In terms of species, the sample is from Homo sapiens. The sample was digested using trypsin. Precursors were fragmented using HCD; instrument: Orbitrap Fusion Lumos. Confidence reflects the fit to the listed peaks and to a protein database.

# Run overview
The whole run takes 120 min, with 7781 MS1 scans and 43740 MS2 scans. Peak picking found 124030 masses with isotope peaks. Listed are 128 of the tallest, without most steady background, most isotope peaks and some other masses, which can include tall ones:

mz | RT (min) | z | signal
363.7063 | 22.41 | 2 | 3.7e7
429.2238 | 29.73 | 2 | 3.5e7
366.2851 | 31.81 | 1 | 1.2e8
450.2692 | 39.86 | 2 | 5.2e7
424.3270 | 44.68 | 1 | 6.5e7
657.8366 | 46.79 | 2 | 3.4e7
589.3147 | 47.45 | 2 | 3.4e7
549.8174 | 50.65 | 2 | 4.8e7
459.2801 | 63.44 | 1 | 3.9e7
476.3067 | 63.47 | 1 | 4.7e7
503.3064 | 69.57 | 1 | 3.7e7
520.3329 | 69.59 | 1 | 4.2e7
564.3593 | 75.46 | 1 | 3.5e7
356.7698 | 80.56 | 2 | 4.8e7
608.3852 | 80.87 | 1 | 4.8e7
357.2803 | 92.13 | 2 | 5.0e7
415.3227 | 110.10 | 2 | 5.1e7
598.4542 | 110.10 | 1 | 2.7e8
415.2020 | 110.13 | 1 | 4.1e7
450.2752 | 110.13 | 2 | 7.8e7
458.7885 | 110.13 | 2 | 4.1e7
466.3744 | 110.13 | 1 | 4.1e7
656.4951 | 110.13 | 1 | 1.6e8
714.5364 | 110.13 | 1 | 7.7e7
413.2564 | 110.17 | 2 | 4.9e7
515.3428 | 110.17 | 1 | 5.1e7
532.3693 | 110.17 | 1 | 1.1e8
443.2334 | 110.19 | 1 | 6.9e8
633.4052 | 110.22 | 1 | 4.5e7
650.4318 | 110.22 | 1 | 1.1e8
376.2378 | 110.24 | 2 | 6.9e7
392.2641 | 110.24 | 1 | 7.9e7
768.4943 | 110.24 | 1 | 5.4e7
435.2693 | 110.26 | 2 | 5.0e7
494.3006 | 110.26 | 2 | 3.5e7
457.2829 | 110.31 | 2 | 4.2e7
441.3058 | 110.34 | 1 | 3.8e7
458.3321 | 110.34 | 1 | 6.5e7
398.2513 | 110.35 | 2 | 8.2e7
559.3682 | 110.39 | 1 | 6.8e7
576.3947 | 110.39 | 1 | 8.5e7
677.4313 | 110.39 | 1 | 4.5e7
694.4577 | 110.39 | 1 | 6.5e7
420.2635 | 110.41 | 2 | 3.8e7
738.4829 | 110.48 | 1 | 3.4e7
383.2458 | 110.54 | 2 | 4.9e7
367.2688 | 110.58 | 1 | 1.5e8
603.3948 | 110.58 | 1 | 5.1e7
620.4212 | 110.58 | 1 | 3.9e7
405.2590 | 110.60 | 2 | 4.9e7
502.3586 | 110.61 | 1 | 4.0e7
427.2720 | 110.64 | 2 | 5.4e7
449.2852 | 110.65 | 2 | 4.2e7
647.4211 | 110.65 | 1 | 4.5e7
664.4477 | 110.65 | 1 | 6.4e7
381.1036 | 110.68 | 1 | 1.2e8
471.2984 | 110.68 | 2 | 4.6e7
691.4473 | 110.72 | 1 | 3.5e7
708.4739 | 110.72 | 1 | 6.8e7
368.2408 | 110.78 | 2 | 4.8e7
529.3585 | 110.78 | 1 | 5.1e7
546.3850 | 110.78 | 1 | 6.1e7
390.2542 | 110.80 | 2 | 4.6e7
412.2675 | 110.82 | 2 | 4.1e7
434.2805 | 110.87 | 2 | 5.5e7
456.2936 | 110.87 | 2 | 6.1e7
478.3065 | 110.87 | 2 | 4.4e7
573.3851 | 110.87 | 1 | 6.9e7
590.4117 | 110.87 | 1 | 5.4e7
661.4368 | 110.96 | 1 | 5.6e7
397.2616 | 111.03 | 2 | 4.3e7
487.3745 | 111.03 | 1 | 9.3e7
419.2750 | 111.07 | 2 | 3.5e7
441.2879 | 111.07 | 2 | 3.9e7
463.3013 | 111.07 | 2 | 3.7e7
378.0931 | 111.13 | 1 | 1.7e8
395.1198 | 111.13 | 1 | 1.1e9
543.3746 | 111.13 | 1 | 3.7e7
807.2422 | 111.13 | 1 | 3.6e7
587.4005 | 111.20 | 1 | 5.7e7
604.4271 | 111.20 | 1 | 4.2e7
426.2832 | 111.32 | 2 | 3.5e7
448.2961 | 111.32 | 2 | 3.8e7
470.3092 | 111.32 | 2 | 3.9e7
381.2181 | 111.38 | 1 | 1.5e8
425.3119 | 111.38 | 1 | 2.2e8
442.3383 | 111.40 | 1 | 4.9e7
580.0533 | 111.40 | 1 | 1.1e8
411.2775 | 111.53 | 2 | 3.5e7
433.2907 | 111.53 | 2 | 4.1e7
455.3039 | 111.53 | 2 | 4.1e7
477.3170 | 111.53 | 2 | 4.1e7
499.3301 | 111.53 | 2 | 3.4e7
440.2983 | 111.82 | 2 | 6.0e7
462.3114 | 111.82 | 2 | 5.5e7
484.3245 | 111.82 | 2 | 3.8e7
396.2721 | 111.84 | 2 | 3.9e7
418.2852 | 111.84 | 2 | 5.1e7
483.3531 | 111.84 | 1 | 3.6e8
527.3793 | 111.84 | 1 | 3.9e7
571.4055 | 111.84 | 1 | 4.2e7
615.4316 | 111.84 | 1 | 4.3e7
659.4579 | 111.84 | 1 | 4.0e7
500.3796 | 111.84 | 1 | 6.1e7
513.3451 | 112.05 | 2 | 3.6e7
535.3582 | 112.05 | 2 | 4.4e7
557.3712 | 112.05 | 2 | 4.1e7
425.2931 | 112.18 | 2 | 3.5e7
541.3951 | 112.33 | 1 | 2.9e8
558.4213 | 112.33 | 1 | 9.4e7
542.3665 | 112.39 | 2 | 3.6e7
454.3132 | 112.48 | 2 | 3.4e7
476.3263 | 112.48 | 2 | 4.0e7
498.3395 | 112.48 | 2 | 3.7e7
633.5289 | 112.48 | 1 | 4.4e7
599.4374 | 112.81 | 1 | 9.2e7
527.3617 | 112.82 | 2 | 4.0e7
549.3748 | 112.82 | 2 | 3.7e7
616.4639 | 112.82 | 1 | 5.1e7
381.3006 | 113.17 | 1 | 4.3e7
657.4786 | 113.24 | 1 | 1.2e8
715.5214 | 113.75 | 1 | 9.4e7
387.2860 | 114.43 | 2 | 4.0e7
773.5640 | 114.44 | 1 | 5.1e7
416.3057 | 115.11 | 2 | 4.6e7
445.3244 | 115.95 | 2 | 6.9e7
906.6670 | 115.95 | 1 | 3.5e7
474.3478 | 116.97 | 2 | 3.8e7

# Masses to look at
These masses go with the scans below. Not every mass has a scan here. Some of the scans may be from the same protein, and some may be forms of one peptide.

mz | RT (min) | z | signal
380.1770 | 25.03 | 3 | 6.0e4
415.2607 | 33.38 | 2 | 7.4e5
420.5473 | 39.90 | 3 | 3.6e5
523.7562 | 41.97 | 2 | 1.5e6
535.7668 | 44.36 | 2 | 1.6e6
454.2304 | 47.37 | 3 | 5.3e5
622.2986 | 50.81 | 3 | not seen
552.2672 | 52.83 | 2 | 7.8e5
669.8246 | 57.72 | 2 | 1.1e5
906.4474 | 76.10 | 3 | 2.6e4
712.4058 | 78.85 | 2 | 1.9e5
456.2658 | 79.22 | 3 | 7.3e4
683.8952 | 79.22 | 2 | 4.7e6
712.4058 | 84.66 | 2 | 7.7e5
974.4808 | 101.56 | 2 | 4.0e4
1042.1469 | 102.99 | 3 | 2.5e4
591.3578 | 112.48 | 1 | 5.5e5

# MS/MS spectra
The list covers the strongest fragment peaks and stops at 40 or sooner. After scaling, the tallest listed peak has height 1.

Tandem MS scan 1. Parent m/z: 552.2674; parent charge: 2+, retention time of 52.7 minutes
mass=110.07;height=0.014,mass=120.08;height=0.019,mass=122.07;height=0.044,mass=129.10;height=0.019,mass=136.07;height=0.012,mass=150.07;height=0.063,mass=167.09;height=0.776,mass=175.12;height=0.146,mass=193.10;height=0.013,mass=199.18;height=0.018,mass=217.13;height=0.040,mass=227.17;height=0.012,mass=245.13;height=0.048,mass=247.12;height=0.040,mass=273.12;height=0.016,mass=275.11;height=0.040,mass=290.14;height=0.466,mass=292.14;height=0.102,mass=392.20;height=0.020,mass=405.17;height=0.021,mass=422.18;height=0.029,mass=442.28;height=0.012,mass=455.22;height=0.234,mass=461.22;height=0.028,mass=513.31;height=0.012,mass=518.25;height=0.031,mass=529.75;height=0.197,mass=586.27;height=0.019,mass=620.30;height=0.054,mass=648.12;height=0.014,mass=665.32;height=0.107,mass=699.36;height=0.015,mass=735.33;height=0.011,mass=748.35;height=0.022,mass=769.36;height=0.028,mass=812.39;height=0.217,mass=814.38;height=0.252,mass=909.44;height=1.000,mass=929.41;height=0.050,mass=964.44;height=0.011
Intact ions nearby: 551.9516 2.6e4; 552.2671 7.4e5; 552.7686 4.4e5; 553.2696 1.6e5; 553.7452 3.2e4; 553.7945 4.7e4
Peak annotations: {"175.12": "y1", "290.14": "y2", "405.17": "y3", "518.25": "y4", "665.32": "y5", "812.39": "y6", "909.44": "y7", "455.22": "y7(2+)", "292.14": "b2", "586.27": "b4", "699.36": "b5", "814.38": "b6", "929.41": "b7", "273.12": "y2-NH3", "167.09": "a1", "217.13": "int PF-CO", "245.13": "int PF", "392.20": "int PFF", "620.30": "int PFFLD", "735.33": "int PFFLDD", "110.07": "imm H", "120.08": "imm F"}
Possible peptides:
1) H[+57.0215]PFFLDDR - 50%
2) [+57.0215]-HPFFLDDR - 40%

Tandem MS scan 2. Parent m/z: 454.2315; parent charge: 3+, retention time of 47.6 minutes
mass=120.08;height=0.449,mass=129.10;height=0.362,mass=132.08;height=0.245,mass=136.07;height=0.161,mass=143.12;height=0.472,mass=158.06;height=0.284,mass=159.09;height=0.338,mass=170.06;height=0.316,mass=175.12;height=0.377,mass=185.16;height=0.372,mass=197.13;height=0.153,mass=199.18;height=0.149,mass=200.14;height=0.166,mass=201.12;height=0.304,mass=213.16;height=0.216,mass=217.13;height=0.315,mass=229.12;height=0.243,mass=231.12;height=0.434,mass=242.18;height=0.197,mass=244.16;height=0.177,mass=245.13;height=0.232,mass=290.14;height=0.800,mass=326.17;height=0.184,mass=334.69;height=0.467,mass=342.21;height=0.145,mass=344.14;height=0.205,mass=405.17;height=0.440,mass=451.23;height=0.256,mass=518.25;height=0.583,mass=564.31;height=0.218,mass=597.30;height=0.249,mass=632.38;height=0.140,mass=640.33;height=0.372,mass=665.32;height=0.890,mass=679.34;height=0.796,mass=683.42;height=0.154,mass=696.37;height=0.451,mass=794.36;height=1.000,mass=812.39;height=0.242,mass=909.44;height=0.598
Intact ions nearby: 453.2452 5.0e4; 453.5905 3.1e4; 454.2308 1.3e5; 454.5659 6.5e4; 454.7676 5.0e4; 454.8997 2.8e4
Peak annotations: {"175.12": "y1", "290.14": "y2", "405.17": "y3", "518.25": "y4", "665.32": "y5", "812.39": "y6", "909.44": "y7", "679.34": "b5-NH3", "217.13": "int PF-CO", "245.13": "int PF", "120.08": "imm F", "159.09": "imm W"}
Possible peptides:
1) WKHPFFLDDR - 99%
Probable second peptide in the scan: IDDIFER/2 at m/z 454.23, with b2 229.12, b3 344.14, y3 451.23, y4 564.31, y6 794.36

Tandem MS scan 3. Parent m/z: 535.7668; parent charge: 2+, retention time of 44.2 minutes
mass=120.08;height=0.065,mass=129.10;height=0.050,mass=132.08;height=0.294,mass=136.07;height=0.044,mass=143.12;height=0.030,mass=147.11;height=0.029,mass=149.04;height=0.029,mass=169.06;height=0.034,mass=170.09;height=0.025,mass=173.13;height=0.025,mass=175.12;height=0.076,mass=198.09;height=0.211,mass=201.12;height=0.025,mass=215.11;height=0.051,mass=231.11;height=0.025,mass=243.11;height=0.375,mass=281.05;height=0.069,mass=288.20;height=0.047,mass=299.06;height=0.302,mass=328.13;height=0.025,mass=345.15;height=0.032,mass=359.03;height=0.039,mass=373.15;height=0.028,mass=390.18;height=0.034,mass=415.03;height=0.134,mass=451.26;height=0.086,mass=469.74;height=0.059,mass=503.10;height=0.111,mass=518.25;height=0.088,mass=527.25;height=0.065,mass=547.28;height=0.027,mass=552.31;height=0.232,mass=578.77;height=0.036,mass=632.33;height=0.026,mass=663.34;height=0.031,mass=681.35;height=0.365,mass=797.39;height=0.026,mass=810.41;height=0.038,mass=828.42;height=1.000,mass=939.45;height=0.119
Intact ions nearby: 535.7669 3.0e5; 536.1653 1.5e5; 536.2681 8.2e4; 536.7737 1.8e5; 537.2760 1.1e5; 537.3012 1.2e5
Peak annotations: {"175.12": "y1", "288.20": "y2", "451.26": "y3", "552.31": "y4", "681.35": "y5", "828.42": "y6", "243.11": "b2", "390.18": "b3", "663.34": "y5-H2O", "810.41": "y6-H2O", "939.45": "y7-NH3", "469.74": "y7-H2O(2+)", "373.15": "b3-NH3", "215.11": "a2", "527.25": "prec-NH3(2+)", "120.08": "imm F", "136.07": "imm Y"}
Possible peptides:
1) [+57.0215]-GQFETYLR - 70%

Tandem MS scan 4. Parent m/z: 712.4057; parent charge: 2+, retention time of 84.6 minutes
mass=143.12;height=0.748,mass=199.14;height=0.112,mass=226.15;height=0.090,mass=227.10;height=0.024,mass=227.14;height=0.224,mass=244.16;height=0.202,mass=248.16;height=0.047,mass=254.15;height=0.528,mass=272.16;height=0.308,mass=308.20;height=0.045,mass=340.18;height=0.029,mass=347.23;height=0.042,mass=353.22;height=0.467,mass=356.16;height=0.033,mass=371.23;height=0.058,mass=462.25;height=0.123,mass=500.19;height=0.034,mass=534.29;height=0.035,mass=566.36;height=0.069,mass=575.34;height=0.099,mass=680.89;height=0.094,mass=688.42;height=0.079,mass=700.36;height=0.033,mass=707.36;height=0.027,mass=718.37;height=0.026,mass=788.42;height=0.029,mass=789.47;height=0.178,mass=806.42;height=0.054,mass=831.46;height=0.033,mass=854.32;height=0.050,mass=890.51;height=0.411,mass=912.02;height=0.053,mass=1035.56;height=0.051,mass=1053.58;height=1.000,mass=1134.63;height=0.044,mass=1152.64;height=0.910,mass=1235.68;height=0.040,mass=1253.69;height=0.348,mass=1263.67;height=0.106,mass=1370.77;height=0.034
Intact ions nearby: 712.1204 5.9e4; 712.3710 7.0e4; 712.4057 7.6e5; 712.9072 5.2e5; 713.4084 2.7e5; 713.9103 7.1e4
Peak annotations: {"248.16": "y2", "347.23": "y3", "462.25": "y4", "575.34": "y5", "688.42": "y6", "789.47": "y7", "890.51": "y8", "1053.58": "y9", "1152.64": "y10", "1253.69": "y11", "272.16": "b2", "371.23": "b3", "534.29": "b4", "1035.56": "y9-H2O", "1134.63": "y10-H2O", "1235.68": "y11-H2O", "254.15": "b2-H2O", "353.22": "b3-H2O", "718.37": "b6-H2O", "831.46": "b7-H2O", "143.12": "a1", "244.16": "a2"}
Possible peptides:
1) [+57.0215]-LTVYTTLIDVTK - 80%

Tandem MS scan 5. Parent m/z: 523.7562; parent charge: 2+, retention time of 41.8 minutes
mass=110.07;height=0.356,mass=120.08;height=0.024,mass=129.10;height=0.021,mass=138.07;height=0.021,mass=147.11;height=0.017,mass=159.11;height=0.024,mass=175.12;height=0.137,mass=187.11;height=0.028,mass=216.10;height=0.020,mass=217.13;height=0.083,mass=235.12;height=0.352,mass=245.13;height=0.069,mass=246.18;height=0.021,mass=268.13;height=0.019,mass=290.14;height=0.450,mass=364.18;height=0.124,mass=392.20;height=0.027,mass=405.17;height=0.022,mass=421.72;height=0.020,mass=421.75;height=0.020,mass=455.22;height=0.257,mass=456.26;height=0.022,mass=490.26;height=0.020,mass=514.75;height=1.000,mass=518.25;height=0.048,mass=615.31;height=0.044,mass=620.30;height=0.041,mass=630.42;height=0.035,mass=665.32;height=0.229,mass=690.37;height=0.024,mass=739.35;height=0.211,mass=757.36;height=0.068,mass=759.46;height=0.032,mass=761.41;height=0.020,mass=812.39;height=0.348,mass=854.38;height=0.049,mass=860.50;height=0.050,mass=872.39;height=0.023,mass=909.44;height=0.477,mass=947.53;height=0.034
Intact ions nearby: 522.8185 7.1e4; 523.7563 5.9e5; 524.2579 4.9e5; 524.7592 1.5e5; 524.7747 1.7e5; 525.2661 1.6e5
Against scan 2, the neutral mass is about 314.17 Da lighter. The peaks in common include scan 2's y1, y2, y3, y4, y5, y6 and y7.
Peak annotations: {"175.12": "y1", "290.14": "y2", "405.17": "y3", "518.25": "y4", "665.32": "y5", "812.39": "y6", "909.44": "y7", "455.22": "y7(2+)", "235.12": "b2", "757.36": "b6", "872.39": "b7", "364.18": "b3-H2O", "739.35": "b6-H2O", "854.38": "b7-H2O", "514.75": "prec-H2O(2+)", "217.13": "int PF-CO", "245.13": "int PF", "392.20": "int PFF", "620.30": "int PFFLD", "110.07": "imm H", "120.08": "imm F"}
Possible peptides:
1) HPFFLDDR - 99%

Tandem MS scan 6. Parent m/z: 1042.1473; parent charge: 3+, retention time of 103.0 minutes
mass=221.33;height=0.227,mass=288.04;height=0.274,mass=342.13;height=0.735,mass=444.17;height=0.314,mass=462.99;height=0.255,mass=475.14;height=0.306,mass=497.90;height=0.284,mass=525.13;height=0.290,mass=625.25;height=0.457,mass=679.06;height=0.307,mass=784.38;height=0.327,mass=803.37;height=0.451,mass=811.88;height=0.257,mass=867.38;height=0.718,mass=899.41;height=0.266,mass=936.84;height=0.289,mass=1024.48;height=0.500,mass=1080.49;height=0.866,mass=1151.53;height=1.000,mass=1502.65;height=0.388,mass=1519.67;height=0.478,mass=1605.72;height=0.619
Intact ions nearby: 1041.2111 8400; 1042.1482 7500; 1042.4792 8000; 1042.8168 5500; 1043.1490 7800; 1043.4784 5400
Peak annotations: {"625.25": "y5", "867.38": "y7", "1080.49": "y10", "1151.53": "y11", "1605.72": "y15", "803.37": "y15(2+)", "444.17": "b4", "784.38": "b7", "899.41": "b8", "1519.67": "b13", "1502.65": "b13-NH3", "342.13": "int PED"}
Possible peptides:
1) NDVDVQIDQESYLPEDIAGGVEIYN[+0.9840]GDR - 85%

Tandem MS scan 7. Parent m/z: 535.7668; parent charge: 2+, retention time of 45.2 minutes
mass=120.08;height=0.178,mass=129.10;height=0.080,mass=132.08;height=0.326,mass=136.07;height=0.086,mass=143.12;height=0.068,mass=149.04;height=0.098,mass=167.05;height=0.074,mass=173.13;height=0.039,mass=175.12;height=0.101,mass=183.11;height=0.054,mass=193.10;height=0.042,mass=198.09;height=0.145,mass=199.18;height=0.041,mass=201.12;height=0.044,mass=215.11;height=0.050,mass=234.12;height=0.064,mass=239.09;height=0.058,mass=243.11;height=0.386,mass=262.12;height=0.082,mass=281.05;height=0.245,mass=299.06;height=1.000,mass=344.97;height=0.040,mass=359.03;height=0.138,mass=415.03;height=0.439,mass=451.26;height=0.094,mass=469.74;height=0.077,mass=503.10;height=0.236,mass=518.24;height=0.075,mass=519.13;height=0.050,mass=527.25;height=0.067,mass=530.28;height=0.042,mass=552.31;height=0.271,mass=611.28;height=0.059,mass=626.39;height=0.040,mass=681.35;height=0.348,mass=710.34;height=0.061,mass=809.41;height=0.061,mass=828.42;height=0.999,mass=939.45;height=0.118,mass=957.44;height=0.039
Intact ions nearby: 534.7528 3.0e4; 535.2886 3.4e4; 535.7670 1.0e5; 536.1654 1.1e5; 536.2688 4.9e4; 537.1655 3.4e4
Peak annotations: {"175.12": "y1", "451.26": "y3", "552.31": "y4", "681.35": "y5", "828.42": "y6", "243.11": "b2", "939.45": "y7-NH3", "469.74": "y7-H2O(2+)", "215.11": "a2", "527.25": "prec-NH3(2+)", "120.08": "imm F", "136.07": "imm Y"}
Possible peptides:
1) [+57.0215]-GQFETYLR - 70%

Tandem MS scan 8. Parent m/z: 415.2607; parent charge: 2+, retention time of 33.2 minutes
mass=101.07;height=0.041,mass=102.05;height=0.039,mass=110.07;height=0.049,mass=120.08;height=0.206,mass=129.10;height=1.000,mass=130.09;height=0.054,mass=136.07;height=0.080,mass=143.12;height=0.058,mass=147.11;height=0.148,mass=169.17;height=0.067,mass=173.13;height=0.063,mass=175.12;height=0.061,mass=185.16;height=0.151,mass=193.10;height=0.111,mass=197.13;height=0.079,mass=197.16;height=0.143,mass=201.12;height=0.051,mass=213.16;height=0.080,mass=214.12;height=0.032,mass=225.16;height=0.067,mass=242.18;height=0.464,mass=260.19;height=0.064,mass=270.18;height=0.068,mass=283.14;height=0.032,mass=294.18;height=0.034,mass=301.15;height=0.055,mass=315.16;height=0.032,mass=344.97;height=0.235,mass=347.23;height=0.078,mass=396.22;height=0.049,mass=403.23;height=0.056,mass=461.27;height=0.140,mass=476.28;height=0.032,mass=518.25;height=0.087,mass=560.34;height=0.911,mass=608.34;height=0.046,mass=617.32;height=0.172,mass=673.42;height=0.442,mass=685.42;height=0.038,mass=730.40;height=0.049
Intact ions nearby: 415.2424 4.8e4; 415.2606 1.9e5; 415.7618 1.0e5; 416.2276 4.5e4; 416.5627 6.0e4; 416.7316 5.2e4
Peak annotations: {"147.11": "y1", "260.19": "y2", "347.23": "y3", "461.27": "y4", "560.34": "y5", "673.42": "y6", "270.18": "b2", "130.09": "y1-NH3", "129.10": "a1", "242.18": "a2", "173.13": "int SL-CO", "185.16": "int IV-CO", "201.12": "int SL", "213.16": "int IV", "214.12": "int VN", "283.14": "int VNS-H2O", "301.15": "int VNS", "315.16": "int NSL"}
Possible peptides:
1) [+57.0215]-VIVNSLK - 85%

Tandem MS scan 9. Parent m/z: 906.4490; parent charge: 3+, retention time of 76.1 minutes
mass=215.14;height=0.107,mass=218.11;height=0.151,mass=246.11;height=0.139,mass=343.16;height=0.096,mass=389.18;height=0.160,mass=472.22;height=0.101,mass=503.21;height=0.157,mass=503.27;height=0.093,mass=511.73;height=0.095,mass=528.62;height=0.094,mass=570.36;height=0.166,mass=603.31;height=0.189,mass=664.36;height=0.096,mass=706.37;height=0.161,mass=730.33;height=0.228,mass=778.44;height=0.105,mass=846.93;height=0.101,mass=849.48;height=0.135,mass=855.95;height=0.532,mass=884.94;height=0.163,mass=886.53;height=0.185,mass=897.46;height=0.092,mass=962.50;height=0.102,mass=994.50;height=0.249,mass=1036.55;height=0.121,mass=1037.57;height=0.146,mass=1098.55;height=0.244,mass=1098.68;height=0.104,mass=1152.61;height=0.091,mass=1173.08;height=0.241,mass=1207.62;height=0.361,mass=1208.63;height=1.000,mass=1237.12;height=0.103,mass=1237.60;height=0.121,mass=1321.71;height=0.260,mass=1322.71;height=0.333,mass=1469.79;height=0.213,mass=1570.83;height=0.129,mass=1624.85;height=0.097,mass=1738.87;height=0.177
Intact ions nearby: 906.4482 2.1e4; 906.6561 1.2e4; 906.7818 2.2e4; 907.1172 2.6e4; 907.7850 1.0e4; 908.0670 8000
Peak annotations: {"570.36": "y5", "886.53": "y8", "1098.68": "y10", "1624.85": "y14", "994.50": "y17(2+)", "246.11": "b2", "503.21": "b4", "730.33": "b6", "962.50": "y17-CH4SO(2+)", "218.11": "a2"}
Possible peptides:
1) [+57.0215]-TSQENISFETM[+15.9949]YDVLSTKPVLNK - 35%

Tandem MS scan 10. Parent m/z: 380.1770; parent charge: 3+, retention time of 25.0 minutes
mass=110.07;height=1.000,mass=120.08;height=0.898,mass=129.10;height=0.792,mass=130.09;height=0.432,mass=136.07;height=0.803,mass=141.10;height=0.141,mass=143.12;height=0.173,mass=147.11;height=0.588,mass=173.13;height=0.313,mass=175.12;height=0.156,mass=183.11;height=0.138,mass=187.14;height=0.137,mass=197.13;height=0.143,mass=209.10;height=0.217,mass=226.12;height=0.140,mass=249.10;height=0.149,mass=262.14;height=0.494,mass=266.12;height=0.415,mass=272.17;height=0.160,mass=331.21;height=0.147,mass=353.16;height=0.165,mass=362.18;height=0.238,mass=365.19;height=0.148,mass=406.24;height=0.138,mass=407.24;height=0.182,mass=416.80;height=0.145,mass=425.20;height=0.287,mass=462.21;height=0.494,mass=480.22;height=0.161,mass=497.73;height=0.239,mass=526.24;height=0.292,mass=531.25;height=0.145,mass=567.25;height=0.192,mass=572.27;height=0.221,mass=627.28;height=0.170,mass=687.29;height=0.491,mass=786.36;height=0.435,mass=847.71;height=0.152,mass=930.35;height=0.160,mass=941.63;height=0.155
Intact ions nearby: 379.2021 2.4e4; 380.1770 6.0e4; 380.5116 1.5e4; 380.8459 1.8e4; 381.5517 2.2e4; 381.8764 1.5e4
Peak annotations: {"147.11": "y1", "262.14": "y2", "425.20": "y3", "572.27": "y4", "687.29": "y5", "786.36": "y6", "462.21": "y7(2+)", "497.73": "y8(2+)", "526.24": "y9(2+)", "353.16": "b4", "567.25": "b6", "129.10": "y1-H2O", "130.09": "y1-NH3", "209.10": "int AH", "266.12": "int GAH", "365.19": "int GAHV", "110.07": "imm H", "120.08": "imm F", "136.07": "imm Y"}
Possible peptides:
1) SGAHVDFYDK - 99%

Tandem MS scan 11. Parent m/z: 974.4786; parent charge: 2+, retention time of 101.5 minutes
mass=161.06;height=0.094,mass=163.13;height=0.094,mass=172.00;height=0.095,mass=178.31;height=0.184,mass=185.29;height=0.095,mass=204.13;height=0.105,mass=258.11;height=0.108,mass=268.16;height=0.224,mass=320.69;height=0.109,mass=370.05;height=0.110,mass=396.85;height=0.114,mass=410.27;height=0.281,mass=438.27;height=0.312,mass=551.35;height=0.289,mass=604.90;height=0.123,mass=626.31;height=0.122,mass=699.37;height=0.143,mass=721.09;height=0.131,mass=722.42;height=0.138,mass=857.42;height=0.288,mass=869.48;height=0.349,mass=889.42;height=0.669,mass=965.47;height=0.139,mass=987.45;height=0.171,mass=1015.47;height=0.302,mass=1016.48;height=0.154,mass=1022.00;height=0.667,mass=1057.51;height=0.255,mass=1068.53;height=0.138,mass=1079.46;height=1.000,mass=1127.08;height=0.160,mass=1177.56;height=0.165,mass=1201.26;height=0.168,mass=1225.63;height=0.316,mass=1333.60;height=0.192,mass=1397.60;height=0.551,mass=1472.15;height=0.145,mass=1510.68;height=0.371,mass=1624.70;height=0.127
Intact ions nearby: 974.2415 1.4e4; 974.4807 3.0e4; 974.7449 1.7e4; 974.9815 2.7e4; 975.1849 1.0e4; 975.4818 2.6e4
Peak annotations: {"1079.46": "y9", "1397.60": "y12", "1510.68": "y13", "889.42": "y16(2+)", "268.16": "b2", "438.27": "b4", "551.35": "b5", "722.42": "b7", "869.48": "b8", "410.27": "a4", "965.47": "prec-H2O(2+)"}
Possible peptides:
1) [+57.0215]-LPGLLGNFP[+15.9949]GPFEEEMK - 20%
2) [+57.0215]-LPGLLGNFPGPFEEEM[+15.9949]K - 15%

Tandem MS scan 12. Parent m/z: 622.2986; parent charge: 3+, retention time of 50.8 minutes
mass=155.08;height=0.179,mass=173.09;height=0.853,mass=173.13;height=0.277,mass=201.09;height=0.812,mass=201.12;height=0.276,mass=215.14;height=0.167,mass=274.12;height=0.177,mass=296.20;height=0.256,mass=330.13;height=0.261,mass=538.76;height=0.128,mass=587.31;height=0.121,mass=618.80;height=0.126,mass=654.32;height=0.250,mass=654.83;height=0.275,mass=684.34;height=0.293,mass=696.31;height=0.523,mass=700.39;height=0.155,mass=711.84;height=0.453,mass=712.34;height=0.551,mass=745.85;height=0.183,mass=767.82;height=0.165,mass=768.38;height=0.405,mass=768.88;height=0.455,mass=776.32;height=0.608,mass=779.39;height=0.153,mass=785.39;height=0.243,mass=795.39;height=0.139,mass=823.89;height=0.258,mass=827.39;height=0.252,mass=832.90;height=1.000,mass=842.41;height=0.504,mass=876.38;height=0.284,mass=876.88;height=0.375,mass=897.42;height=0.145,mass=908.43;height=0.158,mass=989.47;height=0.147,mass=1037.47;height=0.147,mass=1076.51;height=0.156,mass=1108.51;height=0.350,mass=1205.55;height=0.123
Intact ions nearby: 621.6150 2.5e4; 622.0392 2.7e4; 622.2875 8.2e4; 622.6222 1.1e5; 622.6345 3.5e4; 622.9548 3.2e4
Peak annotations: {"779.39": "y6", "908.43": "y7", "1037.47": "y8", "1108.51": "y9", "618.80": "y10(2+)", "654.32": "y11(2+)", "711.84": "y12(2+)", "768.38": "y13(2+)", "832.90": "y14(2+)", "897.42": "y15(2+)", "201.09": "b2", "330.13": "b3", "823.89": "y14-H2O(2+)", "173.09": "a2", "654.83": "y11(2+) iso1", "712.34": "y12(2+) iso1", "768.88": "y13(2+) iso1"}
Possible peptides:
1) AEEIDAKAEEEFNIEK - 99%
Probable second peptide in the scan: LSLC[+57.0215]GEESFGTGSDHIR/3 at m/z 622.29, with b2 201.12, y6 684.34, y7 785.39, y8 842.41, y9 989.47, y10 1076.51, y11 1205.55

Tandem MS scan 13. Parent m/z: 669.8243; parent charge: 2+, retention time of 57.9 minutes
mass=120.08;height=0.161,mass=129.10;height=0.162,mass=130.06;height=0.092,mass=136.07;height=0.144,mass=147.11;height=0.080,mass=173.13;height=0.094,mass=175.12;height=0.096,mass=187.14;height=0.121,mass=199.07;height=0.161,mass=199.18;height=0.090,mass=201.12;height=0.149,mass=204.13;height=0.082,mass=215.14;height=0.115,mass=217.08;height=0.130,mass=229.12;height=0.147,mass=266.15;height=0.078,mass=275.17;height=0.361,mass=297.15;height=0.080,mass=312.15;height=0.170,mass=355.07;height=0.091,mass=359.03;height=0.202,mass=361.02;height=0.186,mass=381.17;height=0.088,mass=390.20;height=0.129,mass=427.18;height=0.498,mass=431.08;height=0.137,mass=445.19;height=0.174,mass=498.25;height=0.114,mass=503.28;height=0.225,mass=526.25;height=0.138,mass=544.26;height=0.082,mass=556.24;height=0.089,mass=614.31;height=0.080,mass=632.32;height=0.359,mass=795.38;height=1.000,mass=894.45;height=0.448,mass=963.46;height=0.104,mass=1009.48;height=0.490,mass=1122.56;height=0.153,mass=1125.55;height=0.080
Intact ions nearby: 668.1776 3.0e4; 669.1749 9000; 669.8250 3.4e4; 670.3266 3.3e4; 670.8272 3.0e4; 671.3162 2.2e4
Peak annotations: {"147.11": "y1", "390.20": "y3", "503.28": "y4", "632.32": "y5", "795.38": "y6", "894.45": "y7", "1009.48": "y8", "1122.56": "y9", "217.08": "b2", "445.19": "b4", "544.26": "b5", "129.10": "y1-H2O", "201.12": "y2-NH3", "614.31": "y5-H2O", "199.07": "b2-H2O", "312.15": "b3-H2O", "427.18": "b4-H2O", "526.25": "b5-H2O", "229.12": "int LD", "136.07": "imm Y"}
Possible peptides:
1) ESLDVYELD[+57.0215]AK - 25%
2) ESLDVYELDAK[+57.0215] - 15%

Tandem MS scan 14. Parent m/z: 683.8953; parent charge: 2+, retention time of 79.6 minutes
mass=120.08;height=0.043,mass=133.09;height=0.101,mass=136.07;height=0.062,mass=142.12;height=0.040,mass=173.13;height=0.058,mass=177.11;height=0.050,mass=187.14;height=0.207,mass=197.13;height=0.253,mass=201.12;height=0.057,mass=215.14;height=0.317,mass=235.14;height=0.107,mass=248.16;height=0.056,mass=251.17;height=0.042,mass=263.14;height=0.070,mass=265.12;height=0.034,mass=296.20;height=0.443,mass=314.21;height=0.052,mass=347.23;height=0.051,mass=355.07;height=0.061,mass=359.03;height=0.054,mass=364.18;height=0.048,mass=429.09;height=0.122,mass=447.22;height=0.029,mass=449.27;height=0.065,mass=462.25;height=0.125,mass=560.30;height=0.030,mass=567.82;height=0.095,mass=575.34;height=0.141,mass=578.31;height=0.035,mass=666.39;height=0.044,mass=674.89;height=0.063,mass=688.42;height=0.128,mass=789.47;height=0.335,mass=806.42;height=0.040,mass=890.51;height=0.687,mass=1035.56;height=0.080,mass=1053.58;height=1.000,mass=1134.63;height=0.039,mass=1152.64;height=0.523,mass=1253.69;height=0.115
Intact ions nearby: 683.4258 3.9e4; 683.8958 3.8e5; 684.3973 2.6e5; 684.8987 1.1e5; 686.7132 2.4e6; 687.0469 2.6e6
Peak annotations: {"248.16": "y2", "347.23": "y3", "462.25": "y4", "575.34": "y5", "688.42": "y6", "789.47": "y7", "890.51": "y8", "1053.58": "y9", "1152.64": "y10", "1253.69": "y11", "215.14": "b2", "314.21": "b3", "578.31": "b5", "1035.56": "y9-H2O", "1134.63": "y10-H2O", "567.82": "y10-H2O(2+)", "197.13": "b2-H2O", "296.20": "b3-H2O", "560.30": "b5-H2O", "187.14": "a2", "674.89": "prec-H2O(2+)", "173.13": "int TV-CO", "201.12": "int TV", "235.14": "int VY-CO", "263.14": "int VY", "265.12": "int YT", "364.18": "int TVY", "136.07": "imm Y"}
Possible peptides:
1) LTVYTTLIDVTK - 99%

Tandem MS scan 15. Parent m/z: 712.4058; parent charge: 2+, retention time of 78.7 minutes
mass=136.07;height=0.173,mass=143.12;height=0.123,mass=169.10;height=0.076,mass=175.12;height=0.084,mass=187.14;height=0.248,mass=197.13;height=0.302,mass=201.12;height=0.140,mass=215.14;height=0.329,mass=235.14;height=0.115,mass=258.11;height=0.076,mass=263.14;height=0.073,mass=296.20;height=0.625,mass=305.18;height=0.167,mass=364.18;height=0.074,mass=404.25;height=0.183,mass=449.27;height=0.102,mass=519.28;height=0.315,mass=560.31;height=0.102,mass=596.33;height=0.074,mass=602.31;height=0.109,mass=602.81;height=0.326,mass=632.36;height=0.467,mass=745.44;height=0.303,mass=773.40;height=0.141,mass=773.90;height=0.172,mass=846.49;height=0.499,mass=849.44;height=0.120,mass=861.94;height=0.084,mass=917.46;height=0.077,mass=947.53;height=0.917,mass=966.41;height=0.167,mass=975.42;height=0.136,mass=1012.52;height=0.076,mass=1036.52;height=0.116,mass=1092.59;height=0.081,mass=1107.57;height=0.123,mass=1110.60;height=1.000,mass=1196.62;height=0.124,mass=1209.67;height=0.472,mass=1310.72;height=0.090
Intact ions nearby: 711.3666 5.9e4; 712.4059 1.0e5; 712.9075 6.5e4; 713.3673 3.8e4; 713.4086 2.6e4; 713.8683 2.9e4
Peak annotations: none
Possible peptides: no peptide assigned

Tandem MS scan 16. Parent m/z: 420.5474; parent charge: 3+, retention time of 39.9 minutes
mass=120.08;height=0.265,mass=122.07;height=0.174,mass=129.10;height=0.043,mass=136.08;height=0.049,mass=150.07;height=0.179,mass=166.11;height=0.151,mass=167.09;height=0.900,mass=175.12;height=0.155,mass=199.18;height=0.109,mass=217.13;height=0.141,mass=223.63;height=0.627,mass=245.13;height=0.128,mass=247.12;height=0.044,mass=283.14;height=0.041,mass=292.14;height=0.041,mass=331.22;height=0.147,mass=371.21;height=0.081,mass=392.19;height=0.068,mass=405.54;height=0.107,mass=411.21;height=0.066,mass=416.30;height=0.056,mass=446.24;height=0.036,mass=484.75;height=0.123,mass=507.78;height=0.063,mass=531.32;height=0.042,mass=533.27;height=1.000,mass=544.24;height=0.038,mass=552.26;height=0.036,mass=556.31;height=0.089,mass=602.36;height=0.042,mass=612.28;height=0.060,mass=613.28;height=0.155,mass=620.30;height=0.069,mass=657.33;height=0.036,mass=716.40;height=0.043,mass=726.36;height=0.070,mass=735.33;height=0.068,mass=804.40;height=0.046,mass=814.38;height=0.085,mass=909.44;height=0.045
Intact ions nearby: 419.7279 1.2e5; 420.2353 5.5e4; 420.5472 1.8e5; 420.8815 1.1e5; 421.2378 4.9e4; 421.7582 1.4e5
Peak annotations: {"175.12": "y1", "331.22": "y2", "166.11": "y2(2+)", "446.24": "y3", "223.63": "y3(2+)", "411.21": "y6(2+)", "484.75": "y7(2+)", "533.27": "y8(2+)", "292.14": "b2", "814.38": "b6", "544.24": "y4-NH3", "657.33": "y5-NH3", "804.40": "y6-NH3", "167.09": "a1", "217.13": "int PF-CO", "245.13": "int PF", "392.19": "int PFF", "620.30": "int PFFLD", "735.33": "int PFFLDD", "120.08": "imm F"}
Possible peptides:
1) [+57.0215]-HPFFLDDRR - 75%
2) H[+57.0215]PFFLDDRR - 15%

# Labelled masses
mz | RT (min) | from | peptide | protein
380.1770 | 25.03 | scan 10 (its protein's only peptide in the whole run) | SGAHVDFYDK | SPR (rests on one peptide)
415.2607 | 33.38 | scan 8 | [+57.0215]-VIVNSLK | ASAH1
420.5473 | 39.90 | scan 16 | [+57.0215]-HPFFLDDRR (site uncertain) | ASAH1
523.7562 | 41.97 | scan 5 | HPFFLDDR | ASAH1
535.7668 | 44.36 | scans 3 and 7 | [+57.0215]-GQFETYLR (uncertain) | ASAH1, if the peptide is right
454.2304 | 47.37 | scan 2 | WKHPFFLDDR | ASAH1
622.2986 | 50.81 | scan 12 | AEEIDAKAEEEFNIEK | ATP6V1E1 (or a close relative)
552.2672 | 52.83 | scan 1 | H[+57.0215]PFFLDDR (site uncertain) | ASAH1
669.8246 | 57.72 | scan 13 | ESLDVYELD[+57.0215]AK (only a guess) | ASAH1, if the peptide is right
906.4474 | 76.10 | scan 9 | [+57.0215]-TSQENISFETM[+15.9949]YDVLSTKPVLNK (only a guess) | ASAH1, if the peptide is right
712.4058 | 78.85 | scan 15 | unknown | -
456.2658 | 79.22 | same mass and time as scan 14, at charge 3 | LTVYTTLIDVTK | ASAH1
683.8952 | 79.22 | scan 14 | LTVYTTLIDVTK | ASAH1
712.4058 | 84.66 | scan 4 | [+57.0215]-LTVYTTLIDVTK (uncertain) | ASAH1, if the peptide is right
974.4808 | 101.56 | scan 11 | [+57.0215]-LPGLLGNFP[+15.9949]GPFEEEMK (only a guess) | ASAH1, if the peptide is right
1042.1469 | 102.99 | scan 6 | NDVDVQIDQESYLPEDIAGGVEIYN[+0.9840]GDR | ATP6V1E1
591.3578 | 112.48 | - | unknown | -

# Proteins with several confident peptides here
- Scans 1, 2, 5, 8, 14 and 16: 5 peptides of Acid ceramidase (ASAH1, Q13510). These scans cover residues 75-81, 324-334 and 367-378 of its 395 residues. Scans 3, 4, 7, 9, 11 and 13 may belong here too.
- Scans 6 and 12: 2 peptides of V-type proton ATPase subunit E 1 (ATP6V1E1, P36543). These scans cover residues 27-42 and 161-188 of its 226 residues. 1 of the peptides could also come from a close relative.